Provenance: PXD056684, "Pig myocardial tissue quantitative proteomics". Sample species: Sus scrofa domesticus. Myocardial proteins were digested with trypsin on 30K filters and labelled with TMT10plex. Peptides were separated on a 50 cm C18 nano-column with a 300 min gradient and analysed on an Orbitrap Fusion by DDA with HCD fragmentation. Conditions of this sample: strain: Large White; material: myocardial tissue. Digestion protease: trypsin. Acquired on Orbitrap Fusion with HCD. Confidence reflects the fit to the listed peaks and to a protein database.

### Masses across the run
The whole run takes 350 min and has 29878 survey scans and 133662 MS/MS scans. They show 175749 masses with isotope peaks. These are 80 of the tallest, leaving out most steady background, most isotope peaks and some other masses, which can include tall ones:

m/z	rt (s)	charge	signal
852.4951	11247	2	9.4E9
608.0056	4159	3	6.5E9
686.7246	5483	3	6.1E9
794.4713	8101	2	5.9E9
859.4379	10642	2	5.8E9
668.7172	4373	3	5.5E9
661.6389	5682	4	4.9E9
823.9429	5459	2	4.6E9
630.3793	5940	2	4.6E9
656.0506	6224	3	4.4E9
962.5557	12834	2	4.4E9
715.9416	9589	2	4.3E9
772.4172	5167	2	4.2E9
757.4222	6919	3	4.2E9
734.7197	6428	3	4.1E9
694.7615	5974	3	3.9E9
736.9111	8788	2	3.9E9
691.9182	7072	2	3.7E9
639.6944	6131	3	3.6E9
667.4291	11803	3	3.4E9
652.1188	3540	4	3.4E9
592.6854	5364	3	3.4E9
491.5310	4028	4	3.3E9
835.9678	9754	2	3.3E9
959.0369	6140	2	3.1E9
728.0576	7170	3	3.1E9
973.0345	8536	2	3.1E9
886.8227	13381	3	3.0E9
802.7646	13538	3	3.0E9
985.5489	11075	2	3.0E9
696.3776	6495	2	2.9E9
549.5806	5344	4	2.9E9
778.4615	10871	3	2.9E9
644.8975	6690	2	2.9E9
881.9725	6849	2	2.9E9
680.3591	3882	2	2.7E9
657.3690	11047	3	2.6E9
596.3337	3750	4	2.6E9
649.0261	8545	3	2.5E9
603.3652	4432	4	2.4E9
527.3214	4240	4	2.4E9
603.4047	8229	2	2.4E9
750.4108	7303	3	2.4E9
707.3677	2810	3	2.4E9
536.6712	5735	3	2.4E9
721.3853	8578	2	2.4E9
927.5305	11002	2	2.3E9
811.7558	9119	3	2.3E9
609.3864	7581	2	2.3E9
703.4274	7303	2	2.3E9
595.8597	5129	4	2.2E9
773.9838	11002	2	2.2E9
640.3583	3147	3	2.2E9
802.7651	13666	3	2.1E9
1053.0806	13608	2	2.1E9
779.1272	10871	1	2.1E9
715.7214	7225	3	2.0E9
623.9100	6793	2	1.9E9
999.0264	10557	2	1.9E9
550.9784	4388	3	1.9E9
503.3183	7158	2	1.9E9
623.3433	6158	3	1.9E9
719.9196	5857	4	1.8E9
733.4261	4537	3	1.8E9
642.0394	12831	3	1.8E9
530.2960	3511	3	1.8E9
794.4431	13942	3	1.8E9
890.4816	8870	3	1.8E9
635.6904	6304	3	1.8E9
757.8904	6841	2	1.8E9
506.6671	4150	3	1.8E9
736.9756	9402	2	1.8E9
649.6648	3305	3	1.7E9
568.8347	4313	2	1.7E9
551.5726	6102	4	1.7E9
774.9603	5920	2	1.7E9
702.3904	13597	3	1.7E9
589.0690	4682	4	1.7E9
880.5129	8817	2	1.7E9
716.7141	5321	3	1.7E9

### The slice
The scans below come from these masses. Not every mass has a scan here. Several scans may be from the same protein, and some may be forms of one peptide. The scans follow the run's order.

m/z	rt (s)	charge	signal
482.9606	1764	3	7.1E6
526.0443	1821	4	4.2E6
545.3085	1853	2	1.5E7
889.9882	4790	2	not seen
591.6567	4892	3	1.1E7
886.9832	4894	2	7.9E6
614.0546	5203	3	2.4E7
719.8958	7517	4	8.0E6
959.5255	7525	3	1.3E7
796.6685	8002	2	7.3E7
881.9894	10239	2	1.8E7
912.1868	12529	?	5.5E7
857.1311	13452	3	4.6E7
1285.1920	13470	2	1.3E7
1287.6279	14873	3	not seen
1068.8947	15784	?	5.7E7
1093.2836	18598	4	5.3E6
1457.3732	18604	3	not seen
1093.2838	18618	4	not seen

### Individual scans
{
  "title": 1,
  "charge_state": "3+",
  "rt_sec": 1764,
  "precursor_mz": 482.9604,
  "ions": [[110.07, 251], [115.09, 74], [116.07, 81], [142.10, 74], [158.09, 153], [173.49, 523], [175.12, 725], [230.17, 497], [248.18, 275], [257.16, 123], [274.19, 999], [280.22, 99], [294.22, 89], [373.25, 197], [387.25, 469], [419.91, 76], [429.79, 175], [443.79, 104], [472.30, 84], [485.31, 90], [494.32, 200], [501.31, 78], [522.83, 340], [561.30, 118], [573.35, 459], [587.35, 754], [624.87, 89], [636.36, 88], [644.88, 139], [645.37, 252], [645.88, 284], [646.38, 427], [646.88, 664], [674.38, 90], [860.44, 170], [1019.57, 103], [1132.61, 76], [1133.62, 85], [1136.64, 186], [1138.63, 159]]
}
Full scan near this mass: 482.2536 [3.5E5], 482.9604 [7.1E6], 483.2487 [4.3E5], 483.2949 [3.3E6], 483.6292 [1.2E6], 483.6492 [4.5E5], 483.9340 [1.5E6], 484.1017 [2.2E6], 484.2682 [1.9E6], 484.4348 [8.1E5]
Sequence: (tmt)-K(tmt)GEITGEVR
Conf.: uncertain
Runners-up: (tmt)-K(tmt)GELTGEVR (uncertain)
Source protein: Filamin-C isoform b (A0A480U5F8)
What each peak is, taking the likeliest candidate: 274.19 [y2]; 587.35 [b7++]; 175.12 [y1]; 230.17 [intact tag]; 387.25 [b3++]; 522.83 [b6++]; 494.32 [b5++]; 860.44 [y8]; 158.09 [y1-NH3]; 257.16 [y2-NH3]; 561.30 [y5]; 443.79 [b4++]; 485.31 [b5-H2O++]; 674.38 [y6]; 294.22 [b1++]

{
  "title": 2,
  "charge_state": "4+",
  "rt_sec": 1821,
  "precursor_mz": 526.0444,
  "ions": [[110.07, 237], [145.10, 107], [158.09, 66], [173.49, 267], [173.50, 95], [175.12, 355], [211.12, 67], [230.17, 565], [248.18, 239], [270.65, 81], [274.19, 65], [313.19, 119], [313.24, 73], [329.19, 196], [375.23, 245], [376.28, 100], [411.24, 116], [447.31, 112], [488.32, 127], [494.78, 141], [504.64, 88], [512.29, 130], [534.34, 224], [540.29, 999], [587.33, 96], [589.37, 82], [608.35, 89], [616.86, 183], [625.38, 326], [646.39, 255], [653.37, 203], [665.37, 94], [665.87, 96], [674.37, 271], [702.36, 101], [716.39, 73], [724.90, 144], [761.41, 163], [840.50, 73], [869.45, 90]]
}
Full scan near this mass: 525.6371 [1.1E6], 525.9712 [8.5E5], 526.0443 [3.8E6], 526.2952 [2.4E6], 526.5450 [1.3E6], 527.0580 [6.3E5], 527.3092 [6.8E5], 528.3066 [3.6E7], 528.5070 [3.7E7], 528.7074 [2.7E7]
Sequence: TARPNITDNK(tmt)DGTITVR
Conf.: secure
Source protein: Filamin-C isoform b (A0A480U5F8)
What each peak is: 540.29 [b5]; 230.17 [intact tag]; 175.12 [y1]; 625.38 [a6]; 674.37 [y10++]; 646.39 [y6]; 375.23 [y3]; 653.37 [b6]; 329.19 [b3]; 616.86 [y9++]; 761.41 [y7]; 724.90 [y11++]; 512.29 [a5]; 488.32 [y4]; 145.10 [a2]; 702.36 [internal DNK(tmt)D]; 587.33 [internal DNK(tmt)]; 665.87 [y10-NH3++]; 665.37 [y10-H2O++]; 869.45 [b8]; 608.35 [y9-NH3++]; 589.37 [y5]; 270.65 [b5++]; 716.39 [y11-NH3++]; 158.09 [y1-NH3]; 274.19 [y2]

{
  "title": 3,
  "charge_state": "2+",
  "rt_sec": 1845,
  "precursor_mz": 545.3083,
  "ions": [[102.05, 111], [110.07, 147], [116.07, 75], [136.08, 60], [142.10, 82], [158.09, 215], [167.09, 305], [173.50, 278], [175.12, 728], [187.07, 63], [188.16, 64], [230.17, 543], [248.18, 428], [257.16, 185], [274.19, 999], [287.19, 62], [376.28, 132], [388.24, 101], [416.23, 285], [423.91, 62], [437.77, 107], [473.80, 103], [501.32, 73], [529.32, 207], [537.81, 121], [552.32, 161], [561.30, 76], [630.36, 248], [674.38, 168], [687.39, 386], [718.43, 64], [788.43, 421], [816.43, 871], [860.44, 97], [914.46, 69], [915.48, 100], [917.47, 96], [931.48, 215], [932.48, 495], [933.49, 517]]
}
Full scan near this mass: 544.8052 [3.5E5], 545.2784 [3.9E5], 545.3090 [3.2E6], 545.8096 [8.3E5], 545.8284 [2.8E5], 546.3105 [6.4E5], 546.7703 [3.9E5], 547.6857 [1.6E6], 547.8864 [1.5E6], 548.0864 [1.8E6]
Sequence: (tmt)-GEITGEVR
Conf.: uncertain
Runners-up: (tmt)-GELTGEVR (uncertain)
Source protein: Filamin-C isoform b (A0A480U5F8)
What each peak is, taking the likeliest candidate: 274.19 [y2]; 816.43 [b6]; 175.12 [y1]; 230.17 [intact tag]; 788.43 [a6]; 687.39 [b5]; 416.23 [b2]; 630.36 [b4]; 158.09 [y1-NH3]; 529.32 [b3]; 257.16 [y2-NH3]; 674.38 [y6]; 102.05 [imm E]; 388.24 [a2]; 561.30 [y5]; 501.32 [a3]; 187.07 [internal GE]; 287.19 [b1]

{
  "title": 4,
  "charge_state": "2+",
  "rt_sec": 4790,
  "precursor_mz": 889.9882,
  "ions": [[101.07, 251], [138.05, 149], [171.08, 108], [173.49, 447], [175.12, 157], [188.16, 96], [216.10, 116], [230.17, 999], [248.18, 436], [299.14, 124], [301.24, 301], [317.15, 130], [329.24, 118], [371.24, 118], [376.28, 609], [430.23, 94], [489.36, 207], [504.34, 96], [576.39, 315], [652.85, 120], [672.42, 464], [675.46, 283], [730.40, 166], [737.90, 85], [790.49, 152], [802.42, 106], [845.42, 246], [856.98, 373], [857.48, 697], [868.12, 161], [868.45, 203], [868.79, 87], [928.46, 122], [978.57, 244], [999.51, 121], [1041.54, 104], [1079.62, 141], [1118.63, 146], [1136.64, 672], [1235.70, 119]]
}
Sequence: TSQLNVGTSTDVSLK(tmt)
Conf.: secure
Source protein: Filamin-C isoform b (A0A480U5F8)
What each peak is: 230.17 [intact tag]; 1136.64 [y9]; 376.28 [y1]; 576.39 [y3]; 675.46 [y4]; 101.07 [imm Q]; 978.57 [y7]; 489.36 [y2]; 790.49 [y5]; 1118.63 [y9-H2O]; 1079.62 [y8]; 317.15 [b3]; 299.14 [b3-H2O]; 1235.70 [y10]; 171.08 [b2-H2O]; 430.23 [b4]

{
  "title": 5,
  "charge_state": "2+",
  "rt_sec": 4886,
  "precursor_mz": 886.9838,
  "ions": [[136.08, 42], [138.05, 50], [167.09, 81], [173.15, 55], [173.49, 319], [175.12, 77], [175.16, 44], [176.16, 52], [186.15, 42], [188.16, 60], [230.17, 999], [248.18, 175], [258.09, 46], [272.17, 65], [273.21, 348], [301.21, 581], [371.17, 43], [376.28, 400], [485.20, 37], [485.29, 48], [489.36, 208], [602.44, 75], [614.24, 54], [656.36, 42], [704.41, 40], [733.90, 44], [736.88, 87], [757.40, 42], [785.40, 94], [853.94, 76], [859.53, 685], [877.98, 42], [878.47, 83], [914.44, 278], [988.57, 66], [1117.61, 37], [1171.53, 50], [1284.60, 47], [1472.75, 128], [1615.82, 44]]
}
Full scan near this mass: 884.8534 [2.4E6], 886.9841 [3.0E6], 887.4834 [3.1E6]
Sequence: (tmt)-APSGNEEPC(cam)LLK(tmt)
Conf.: secure
Source protein: Filamin-C isoform b (A0A480U5F8)
What each peak is: 230.17 [intact tag]; 859.53 [y5]; 301.21 [b1]; 376.28 [y1]; 273.21 [a1]; 914.44 [b7]; 489.36 [y2]; 1472.75 [y11]; 785.40 [b6]; 736.88 [y11++]; 878.47 [precursor-NH3++]; 602.44 [y3]; 988.57 [y6]; 614.24 [internal PSGNEE]; 1171.53 [b9]; 485.29 [b3]; 1284.60 [b10]; 258.09 [internal PC(cam)]; 371.17 [internal PC(cam)L]; 757.40 [a6]; 877.98 [precursor-H2O++]; 656.36 [b5]; 485.20 [internal PSGNE]; 1117.61 [y7]

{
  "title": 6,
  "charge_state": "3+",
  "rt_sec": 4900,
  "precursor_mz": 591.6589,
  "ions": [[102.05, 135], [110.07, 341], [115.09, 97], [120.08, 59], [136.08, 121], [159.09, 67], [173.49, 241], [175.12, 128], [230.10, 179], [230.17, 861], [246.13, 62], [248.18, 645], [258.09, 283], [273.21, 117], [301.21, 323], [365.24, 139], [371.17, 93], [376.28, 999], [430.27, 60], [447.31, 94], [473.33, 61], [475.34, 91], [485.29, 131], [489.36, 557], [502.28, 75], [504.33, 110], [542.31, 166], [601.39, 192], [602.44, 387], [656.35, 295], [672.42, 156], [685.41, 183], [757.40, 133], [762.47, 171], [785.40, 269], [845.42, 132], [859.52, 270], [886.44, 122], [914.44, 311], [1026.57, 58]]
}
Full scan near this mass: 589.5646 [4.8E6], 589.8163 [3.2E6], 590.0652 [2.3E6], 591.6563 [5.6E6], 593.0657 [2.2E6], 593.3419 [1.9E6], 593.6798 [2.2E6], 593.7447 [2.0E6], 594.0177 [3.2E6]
Same neutral mass as scan 5, in a different charge state and at about the same time. The peaks in common include scan 5's b3, b5, b6, b7, y1, y2, y3 and y5.
Sequence: (tmt)-APSGNEEPC(cam)LLK(tmt)
Conf.: secure
Source protein: Filamin-C isoform b (A0A480U5F8)
What each peak is: 376.28 [y1]; 230.17 [intact tag]; 489.36 [y2]; 602.44 [y3]; 301.21 [b1]; 914.44 [b7]; 656.35 [b5]; 258.09 [internal PC(cam)]; 859.52 [y5]; 785.40 [b6]; 230.10 [internal PC(cam)-CO]; 762.47 [y4]; 542.31 [b4]; 102.05 [imm E]; 757.40 [a6]; 485.29 [b3]; 886.44 [a7]; 273.21 [a1]; 371.17 [internal PC(cam)L]; 430.27 [y5++]

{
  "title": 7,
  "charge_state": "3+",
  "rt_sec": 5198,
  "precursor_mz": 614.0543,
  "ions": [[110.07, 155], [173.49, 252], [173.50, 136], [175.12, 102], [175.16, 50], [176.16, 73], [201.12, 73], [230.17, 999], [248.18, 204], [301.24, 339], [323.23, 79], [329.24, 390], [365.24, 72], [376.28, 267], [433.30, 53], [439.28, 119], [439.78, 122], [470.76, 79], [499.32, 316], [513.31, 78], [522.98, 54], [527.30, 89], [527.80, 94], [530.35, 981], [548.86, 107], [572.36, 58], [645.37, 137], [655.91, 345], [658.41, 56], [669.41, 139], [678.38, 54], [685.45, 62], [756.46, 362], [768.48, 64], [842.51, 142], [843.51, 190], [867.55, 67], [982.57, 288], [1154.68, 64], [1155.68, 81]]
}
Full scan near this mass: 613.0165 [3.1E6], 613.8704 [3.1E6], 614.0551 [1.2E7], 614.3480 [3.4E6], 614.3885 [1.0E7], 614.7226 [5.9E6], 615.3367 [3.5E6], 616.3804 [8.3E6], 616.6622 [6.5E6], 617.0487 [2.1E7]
Sequence: (tmt)-VPVK(tmt)DVVDPGK(tmt)
Conf.: secure
Source protein: Filamin-C isoform b (A0A480U5F8)
What each peak is: 230.17 [intact tag]; 530.35 [y3]; 329.24 [b1]; 756.46 [y10++]; 655.91 [b8++]; 301.24 [a1]; 499.32 [b5++]; 376.28 [y1]; 843.51 [y6]; 669.41 [internal PVK(tmt)D]; 645.37 [y4]; 548.86 [b6++]; 867.55 [internal PVK(tmt)DVV]; 768.48 [internal PVK(tmt)DV]; 572.36 [internal VK(tmt)D]; 658.41 [y8++]; 433.30 [y2]

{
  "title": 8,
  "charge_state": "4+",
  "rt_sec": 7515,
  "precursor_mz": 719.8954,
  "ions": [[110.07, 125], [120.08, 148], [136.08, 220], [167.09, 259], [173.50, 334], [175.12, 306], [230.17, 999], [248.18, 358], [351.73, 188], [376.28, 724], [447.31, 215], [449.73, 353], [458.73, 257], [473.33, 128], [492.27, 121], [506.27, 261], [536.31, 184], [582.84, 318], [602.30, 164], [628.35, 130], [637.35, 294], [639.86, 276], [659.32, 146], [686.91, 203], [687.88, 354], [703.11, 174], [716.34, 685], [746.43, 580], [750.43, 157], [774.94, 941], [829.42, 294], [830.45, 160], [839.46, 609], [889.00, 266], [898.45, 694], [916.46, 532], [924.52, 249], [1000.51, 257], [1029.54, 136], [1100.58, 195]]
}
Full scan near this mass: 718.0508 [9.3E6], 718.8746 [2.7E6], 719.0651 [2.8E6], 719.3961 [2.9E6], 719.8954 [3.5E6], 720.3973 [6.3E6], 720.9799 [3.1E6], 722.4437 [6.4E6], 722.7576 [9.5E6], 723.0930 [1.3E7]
Sequence: (tmt)-DAGEGGLSLAVEGPSK(tmt)AEITC(cam)K(tmt)
Conf.: secure
Source protein: Filamin-C isoform b (A0A480U5F8)
What each peak is: 230.17 [intact tag]; 774.94 [y10++]; 376.28 [y1]; 898.45 [b8-H2O]; 716.34 [b6]; 839.46 [y11++]; 746.43 [y9++]; 916.46 [b8]; 637.35 [y3]; 829.42 [b7]; 889.00 [y12++]; 924.52 [y13++]; 1100.58 [b10]; 536.31 [y2]; 602.30 [b4]; 750.43 [y4]; 659.32 [b5]; 1029.54 [b9]

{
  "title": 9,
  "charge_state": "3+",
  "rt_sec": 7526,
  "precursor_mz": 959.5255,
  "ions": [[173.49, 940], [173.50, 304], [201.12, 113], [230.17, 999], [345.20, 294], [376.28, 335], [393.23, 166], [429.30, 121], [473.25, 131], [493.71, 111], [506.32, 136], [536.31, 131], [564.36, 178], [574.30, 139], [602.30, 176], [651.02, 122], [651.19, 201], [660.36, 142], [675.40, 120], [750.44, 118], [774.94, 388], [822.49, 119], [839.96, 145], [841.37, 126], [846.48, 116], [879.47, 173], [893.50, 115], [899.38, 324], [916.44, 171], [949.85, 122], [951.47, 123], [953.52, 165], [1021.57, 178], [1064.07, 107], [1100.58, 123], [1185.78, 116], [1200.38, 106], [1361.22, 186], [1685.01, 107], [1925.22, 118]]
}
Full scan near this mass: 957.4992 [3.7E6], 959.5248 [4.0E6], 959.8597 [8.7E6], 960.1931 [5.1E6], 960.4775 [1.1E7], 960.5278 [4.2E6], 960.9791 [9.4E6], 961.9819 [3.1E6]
The same neutral mass as scan 8, at another charge and at about the same time. Recurring here: scan 8's b4, b8, b10, y1, y2, y4 and y10++.
Sequence: (tmt)-DAGEGGLSLAVEGPSK(tmt)AEITC(cam)K(tmt)
Conf.: probable
Source protein: Filamin-C isoform b (A0A480U5F8)
What each peak is: 230.17 [intact tag]; 774.94 [y10++]; 376.28 [y1]; 345.20 [b1]; 602.30 [b4]; 879.47 [y5]; 916.44 [b8]; 953.52 [precursor-H2O+++]; 574.30 [a4]; 536.31 [y2]; 473.25 [b3]; 1100.58 [b10]; 750.44 [y4]; 1064.07 [b18++]

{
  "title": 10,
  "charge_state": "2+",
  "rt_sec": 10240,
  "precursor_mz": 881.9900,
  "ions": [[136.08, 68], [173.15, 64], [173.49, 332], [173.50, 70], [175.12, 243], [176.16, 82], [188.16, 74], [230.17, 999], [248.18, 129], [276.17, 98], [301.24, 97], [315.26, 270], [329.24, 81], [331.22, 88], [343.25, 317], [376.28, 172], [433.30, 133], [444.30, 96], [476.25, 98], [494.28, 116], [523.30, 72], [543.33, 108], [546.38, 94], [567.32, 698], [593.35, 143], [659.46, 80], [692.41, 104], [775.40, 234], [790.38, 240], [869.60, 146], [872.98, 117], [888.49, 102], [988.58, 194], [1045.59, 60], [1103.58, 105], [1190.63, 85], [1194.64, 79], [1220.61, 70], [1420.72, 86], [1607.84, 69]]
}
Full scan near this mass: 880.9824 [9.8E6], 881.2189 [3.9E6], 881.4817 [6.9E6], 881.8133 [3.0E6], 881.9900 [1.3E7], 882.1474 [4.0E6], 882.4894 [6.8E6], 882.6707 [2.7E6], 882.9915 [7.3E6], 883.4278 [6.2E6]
Sequence: (tmt)-ITESDLSQLTASIR
Conf.: secure
Source protein: Filamin-C isoform b (A0A480U5F8)
What each peak is: 230.17 [intact tag]; 343.25 [b1]; 315.26 [a1]; 175.12 [y1]; 775.40 [b5]; 988.58 [y9]; 872.98 [precursor-H2O++]; 1103.58 [b8]; 888.49 [b6]; 444.30 [b2]; 1420.72 [y13]; 1190.63 [y11]

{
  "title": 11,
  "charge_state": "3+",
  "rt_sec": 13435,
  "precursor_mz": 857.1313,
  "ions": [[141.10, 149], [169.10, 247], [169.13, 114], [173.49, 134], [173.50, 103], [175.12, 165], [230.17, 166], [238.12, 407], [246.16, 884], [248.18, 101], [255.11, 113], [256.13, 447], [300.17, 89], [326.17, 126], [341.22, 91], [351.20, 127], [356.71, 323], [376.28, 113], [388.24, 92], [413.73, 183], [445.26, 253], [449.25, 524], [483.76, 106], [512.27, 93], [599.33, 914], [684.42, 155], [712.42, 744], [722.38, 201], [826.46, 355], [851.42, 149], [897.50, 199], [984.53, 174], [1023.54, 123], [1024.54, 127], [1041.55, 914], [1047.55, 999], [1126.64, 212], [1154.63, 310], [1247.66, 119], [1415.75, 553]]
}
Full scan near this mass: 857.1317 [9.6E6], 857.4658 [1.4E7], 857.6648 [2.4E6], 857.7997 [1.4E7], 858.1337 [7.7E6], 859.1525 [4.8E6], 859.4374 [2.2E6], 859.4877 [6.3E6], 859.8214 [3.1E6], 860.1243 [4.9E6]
Sequence: (tmt)-ASGPGLNASGIPASLPVEFTIDAR
Conf.: secure
Source protein: Filamin-C isoform b (A0A480U5F8)
What each peak is: 1047.55 [y9]; 599.33 [b5]; 1041.55 [b10]; 246.16 [y2]; 712.42 [b6]; 1415.75 [y13]; 256.13 [internal PAS]; 238.12 [internal PAS-H2O]; 826.46 [b7]; 1154.63 [b11]; 445.26 [b3]; 169.10 [internal PA]; 1126.64 [a11]; 722.38 [y6]; 897.50 [b8]; 984.53 [b9]; 230.17 [intact tag]; 175.12 [y1]; 684.42 [a6]; 141.10 [internal PA-CO]; 851.42 [y7]; 1024.54 [b10-H2O isotope]; 326.17 [internal PVE]; 1023.54 [b10-H2O]; 1247.66 [y11]; 388.24 [b2]

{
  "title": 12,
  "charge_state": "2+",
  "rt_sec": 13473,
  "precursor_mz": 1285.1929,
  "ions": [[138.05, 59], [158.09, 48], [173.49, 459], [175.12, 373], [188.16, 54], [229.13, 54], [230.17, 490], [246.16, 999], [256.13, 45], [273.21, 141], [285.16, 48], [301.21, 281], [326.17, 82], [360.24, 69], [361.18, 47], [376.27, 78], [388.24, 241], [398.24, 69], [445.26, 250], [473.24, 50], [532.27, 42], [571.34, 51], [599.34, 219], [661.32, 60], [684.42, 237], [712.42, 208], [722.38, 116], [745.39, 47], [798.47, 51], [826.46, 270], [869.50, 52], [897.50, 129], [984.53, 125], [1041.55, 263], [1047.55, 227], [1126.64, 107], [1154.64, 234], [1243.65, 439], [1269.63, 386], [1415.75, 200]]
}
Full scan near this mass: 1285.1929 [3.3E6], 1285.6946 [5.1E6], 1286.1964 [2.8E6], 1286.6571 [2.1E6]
Same neutral mass as scan 11, at another charge. The peaks in common include scan 11's b9, b10, b11, y1, y2, y6, y9 and y13.
Sequence: (tmt)-ASGPGLNASGIPASLPVEFTIDAR
Conf.: secure
Source protein: Filamin-C isoform b (A0A480U5F8)
What each peak is: 246.16 [y2]; 230.17 [intact tag]; 175.12 [y1]; 301.21 [b1]; 826.46 [b7]; 1041.55 [b10]; 445.26 [b3]; 388.24 [b2]; 684.42 [a6]; 1154.64 [b11]; 1047.55 [y9]; 599.34 [b5]; 712.42 [b6]; 1415.75 [y13]; 273.21 [a1]; 897.50 [b8]; 984.53 [b9]; 722.38 [y6]; 1126.64 [a11]; 326.17 [internal PVE]; 360.24 [a2]; 229.13 [y2-NH3]; 869.50 [a8]; 571.34 [a5]; 798.47 [a7]; 473.24 [internal PVEF]; 285.16 [internal GLN]; 158.09 [y1-NH3]; 361.18 [y3]; 256.13 [internal PAS]

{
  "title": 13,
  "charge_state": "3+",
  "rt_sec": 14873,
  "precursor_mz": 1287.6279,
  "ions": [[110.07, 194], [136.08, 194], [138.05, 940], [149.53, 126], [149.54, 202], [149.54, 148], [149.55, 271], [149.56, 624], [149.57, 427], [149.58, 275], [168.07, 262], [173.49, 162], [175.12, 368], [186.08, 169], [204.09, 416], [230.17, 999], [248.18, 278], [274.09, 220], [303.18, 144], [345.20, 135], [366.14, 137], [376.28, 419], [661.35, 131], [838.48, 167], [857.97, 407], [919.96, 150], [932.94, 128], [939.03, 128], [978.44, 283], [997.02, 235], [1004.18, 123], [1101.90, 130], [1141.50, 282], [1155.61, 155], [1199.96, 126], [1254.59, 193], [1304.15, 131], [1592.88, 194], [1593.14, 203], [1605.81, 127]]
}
Sequence: (tmt)-DGSC(cam)TVEYIPFTPGDYDVNITFGGRPIPGSPFR
Conf.: uncertain
Source protein: Filamin-C isoform b (A0A480U5F8), if the peptide is right
What each peak is: 230.17 [intact tag]; 857.97 [y16++]; 175.12 [y1]; 978.44 [b7]; 1141.50 [b8]; 997.02 [y18++]; 136.08 [imm Y]; 1254.59 [b9]; 345.20 [b1]; 1304.15 [y24++]

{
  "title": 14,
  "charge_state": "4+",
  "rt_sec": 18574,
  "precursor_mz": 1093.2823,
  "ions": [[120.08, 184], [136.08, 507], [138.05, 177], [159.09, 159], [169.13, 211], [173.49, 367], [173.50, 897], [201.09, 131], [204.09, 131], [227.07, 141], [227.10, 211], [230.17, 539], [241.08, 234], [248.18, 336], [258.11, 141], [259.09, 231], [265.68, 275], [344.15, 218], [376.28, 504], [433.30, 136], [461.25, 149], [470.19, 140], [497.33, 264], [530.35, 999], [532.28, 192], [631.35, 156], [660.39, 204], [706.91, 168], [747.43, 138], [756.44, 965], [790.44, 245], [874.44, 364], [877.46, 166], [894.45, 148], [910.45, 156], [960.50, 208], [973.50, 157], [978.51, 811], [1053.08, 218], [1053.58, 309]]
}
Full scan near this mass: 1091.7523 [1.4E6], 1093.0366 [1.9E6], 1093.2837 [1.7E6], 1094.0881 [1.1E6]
Sequence: (tmt)-VTC(cam)TVSTPDGAELDVDVVENHDGTFDIYYTAPEPGK(tmt)
Conf.: uncertain
Source protein: Filamin-C isoform b (A0A480U5F8), if the peptide is right
What each peak is: 530.35 [y3]; 756.44 [y5]; 978.51 [b7]; 230.17 [intact tag]; 136.08 [imm Y]; 376.28 [y1]; 265.68 [y3++]; 790.44 [b5]; 227.10 [internal PE]; 960.50 [b7-H2O]; 120.08 [imm F]; 877.46 [b6]; 894.45 [y14++]; 258.11 [internal GAE]; 470.19 [internal PDGAE]; 433.30 [y2]; 201.09 [internal AE]

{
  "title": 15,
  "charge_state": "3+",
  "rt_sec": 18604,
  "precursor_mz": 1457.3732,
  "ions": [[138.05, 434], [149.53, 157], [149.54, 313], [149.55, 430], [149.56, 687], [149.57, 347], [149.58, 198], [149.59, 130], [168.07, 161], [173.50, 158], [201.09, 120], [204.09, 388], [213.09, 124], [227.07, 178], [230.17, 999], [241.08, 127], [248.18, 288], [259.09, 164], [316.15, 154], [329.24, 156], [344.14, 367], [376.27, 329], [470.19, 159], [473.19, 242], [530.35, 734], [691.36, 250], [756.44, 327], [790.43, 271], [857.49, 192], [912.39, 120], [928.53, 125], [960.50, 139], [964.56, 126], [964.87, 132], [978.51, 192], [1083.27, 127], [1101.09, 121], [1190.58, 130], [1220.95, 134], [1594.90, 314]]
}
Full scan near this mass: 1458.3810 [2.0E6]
Sequence: (tmt)-VTC(cam)TVSTPDGAELDVDVVENHDGTFDIYYTAPEPGK(tmt)
Conf.: probable
Source protein: Filamin-C isoform b (A0A480U5F8)
What each peak is: 230.17 [intact tag]; 530.35 [y3]; 376.27 [y1]; 756.44 [y5]; 790.43 [b5]; 691.36 [b4]; 978.51 [b7]; 470.19 [internal PDGAE]; 329.24 [b1]; 960.50 [b7-H2O]; 1190.58 [b9]; 928.53 [y7]

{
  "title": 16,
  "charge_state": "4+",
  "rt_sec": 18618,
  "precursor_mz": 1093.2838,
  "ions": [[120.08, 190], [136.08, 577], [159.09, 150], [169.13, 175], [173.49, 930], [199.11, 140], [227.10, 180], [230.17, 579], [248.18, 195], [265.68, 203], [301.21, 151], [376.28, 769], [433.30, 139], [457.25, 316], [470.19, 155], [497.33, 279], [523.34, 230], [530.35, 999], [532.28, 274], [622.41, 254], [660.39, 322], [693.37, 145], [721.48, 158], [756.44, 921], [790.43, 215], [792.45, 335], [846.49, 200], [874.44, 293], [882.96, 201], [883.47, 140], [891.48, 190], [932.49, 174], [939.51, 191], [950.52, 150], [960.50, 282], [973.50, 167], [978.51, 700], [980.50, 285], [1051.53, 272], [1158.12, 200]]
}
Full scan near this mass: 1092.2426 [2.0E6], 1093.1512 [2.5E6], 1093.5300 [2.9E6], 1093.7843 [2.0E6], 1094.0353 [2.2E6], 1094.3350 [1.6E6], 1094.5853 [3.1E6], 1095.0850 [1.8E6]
Same neutral mass as scan 15, at another charge and at about the same time. Recurring here: scan 15's b5, b7, y1, y3 and y5.
Sequence: (tmt)-VTC(cam)TVSTPDGAELDVDVVENHDGTFDIYYTAPEPGK(tmt)
Conf.: uncertain
Source protein: Filamin-C isoform b (A0A480U5F8), if the peptide is right
What each peak is: 530.35 [y3]; 756.44 [y5]; 376.28 [y1]; 978.51 [b7]; 230.17 [intact tag]; 136.08 [imm Y]; 960.50 [b7-H2O]; 790.43 [b5]; 265.68 [y3++]; 120.08 [imm F]; 227.10 [internal PE]; 470.19 [internal PDGAE]; 950.52 [a7]; 199.11 [internal TP]; 433.30 [y2]

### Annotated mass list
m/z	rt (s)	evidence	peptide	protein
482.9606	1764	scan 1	(tmt)-K(tmt)GEITGEVR (I or L uncertain)	Filamin-C isoform b (A0A480U5F8)
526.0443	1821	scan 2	TARPNITDNK(tmt)DGTITVR	Filamin-C isoform b (A0A480U5F8)
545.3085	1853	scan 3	(tmt)-GEITGEVR (I or L uncertain)	Filamin-C isoform b (A0A480U5F8)
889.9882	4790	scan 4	TSQLNVGTSTDVSLK(tmt)	Filamin-C isoform b (A0A480U5F8)
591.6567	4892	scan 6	(tmt)-APSGNEEPC(cam)LLK(tmt)	Filamin-C isoform b (A0A480U5F8)
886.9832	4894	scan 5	(tmt)-APSGNEEPC(cam)LLK(tmt)	Filamin-C isoform b (A0A480U5F8)
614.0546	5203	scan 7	(tmt)-VPVK(tmt)DVVDPGK(tmt)	Filamin-C isoform b (A0A480U5F8)
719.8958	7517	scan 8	(tmt)-DAGEGGLSLAVEGPSK(tmt)AEITC(cam)K(tmt)	Filamin-C isoform b (A0A480U5F8)
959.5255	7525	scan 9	(tmt)-DAGEGGLSLAVEGPSK(tmt)AEITC(cam)K(tmt)	Filamin-C isoform b (A0A480U5F8)
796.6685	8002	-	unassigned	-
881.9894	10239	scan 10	(tmt)-ITESDLSQLTASIR	Filamin-C isoform b (A0A480U5F8)
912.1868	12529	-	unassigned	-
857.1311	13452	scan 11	(tmt)-ASGPGLNASGIPASLPVEFTIDAR	Filamin-C isoform b (A0A480U5F8)
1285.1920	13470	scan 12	(tmt)-ASGPGLNASGIPASLPVEFTIDAR	Filamin-C isoform b (A0A480U5F8)
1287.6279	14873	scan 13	(tmt)-DGSC(cam)TVEYIPFTPGDYDVNITFGGRPIPGSPFR (uncertain)	Filamin-C isoform b (A0A480U5F8), if the peptide is right
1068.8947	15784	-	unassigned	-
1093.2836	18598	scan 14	(tmt)-VTC(cam)TVSTPDGAELDVDVVENHDGTFDIYYTAPEPGK(tmt) (uncertain)	Filamin-C isoform b (A0A480U5F8), if the peptide is right
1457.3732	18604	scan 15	(tmt)-VTC(cam)TVSTPDGAELDVDVVENHDGTFDIYYTAPEPGK(tmt)	Filamin-C isoform b (A0A480U5F8)
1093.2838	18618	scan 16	(tmt)-VTC(cam)TVSTPDGAELDVDVVENHDGTFDIYYTAPEPGK(tmt) (uncertain)	Filamin-C isoform b (A0A480U5F8), if the peptide is right

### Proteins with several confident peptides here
- Scans 1, 2, 3, 4, 5, 6, 7, 8, 9, 10, 11, 12 and 15: 10 peptides of Filamin-C isoform b (A0A480U5F8). These scans cover residues 1436-1446, 1545-1568, 1679-1714, 1763-1771, 1777-1793, 1854-1875 and 1922-1962 of its 2693 residues. Scans 13, 14 and 16 may belong here too.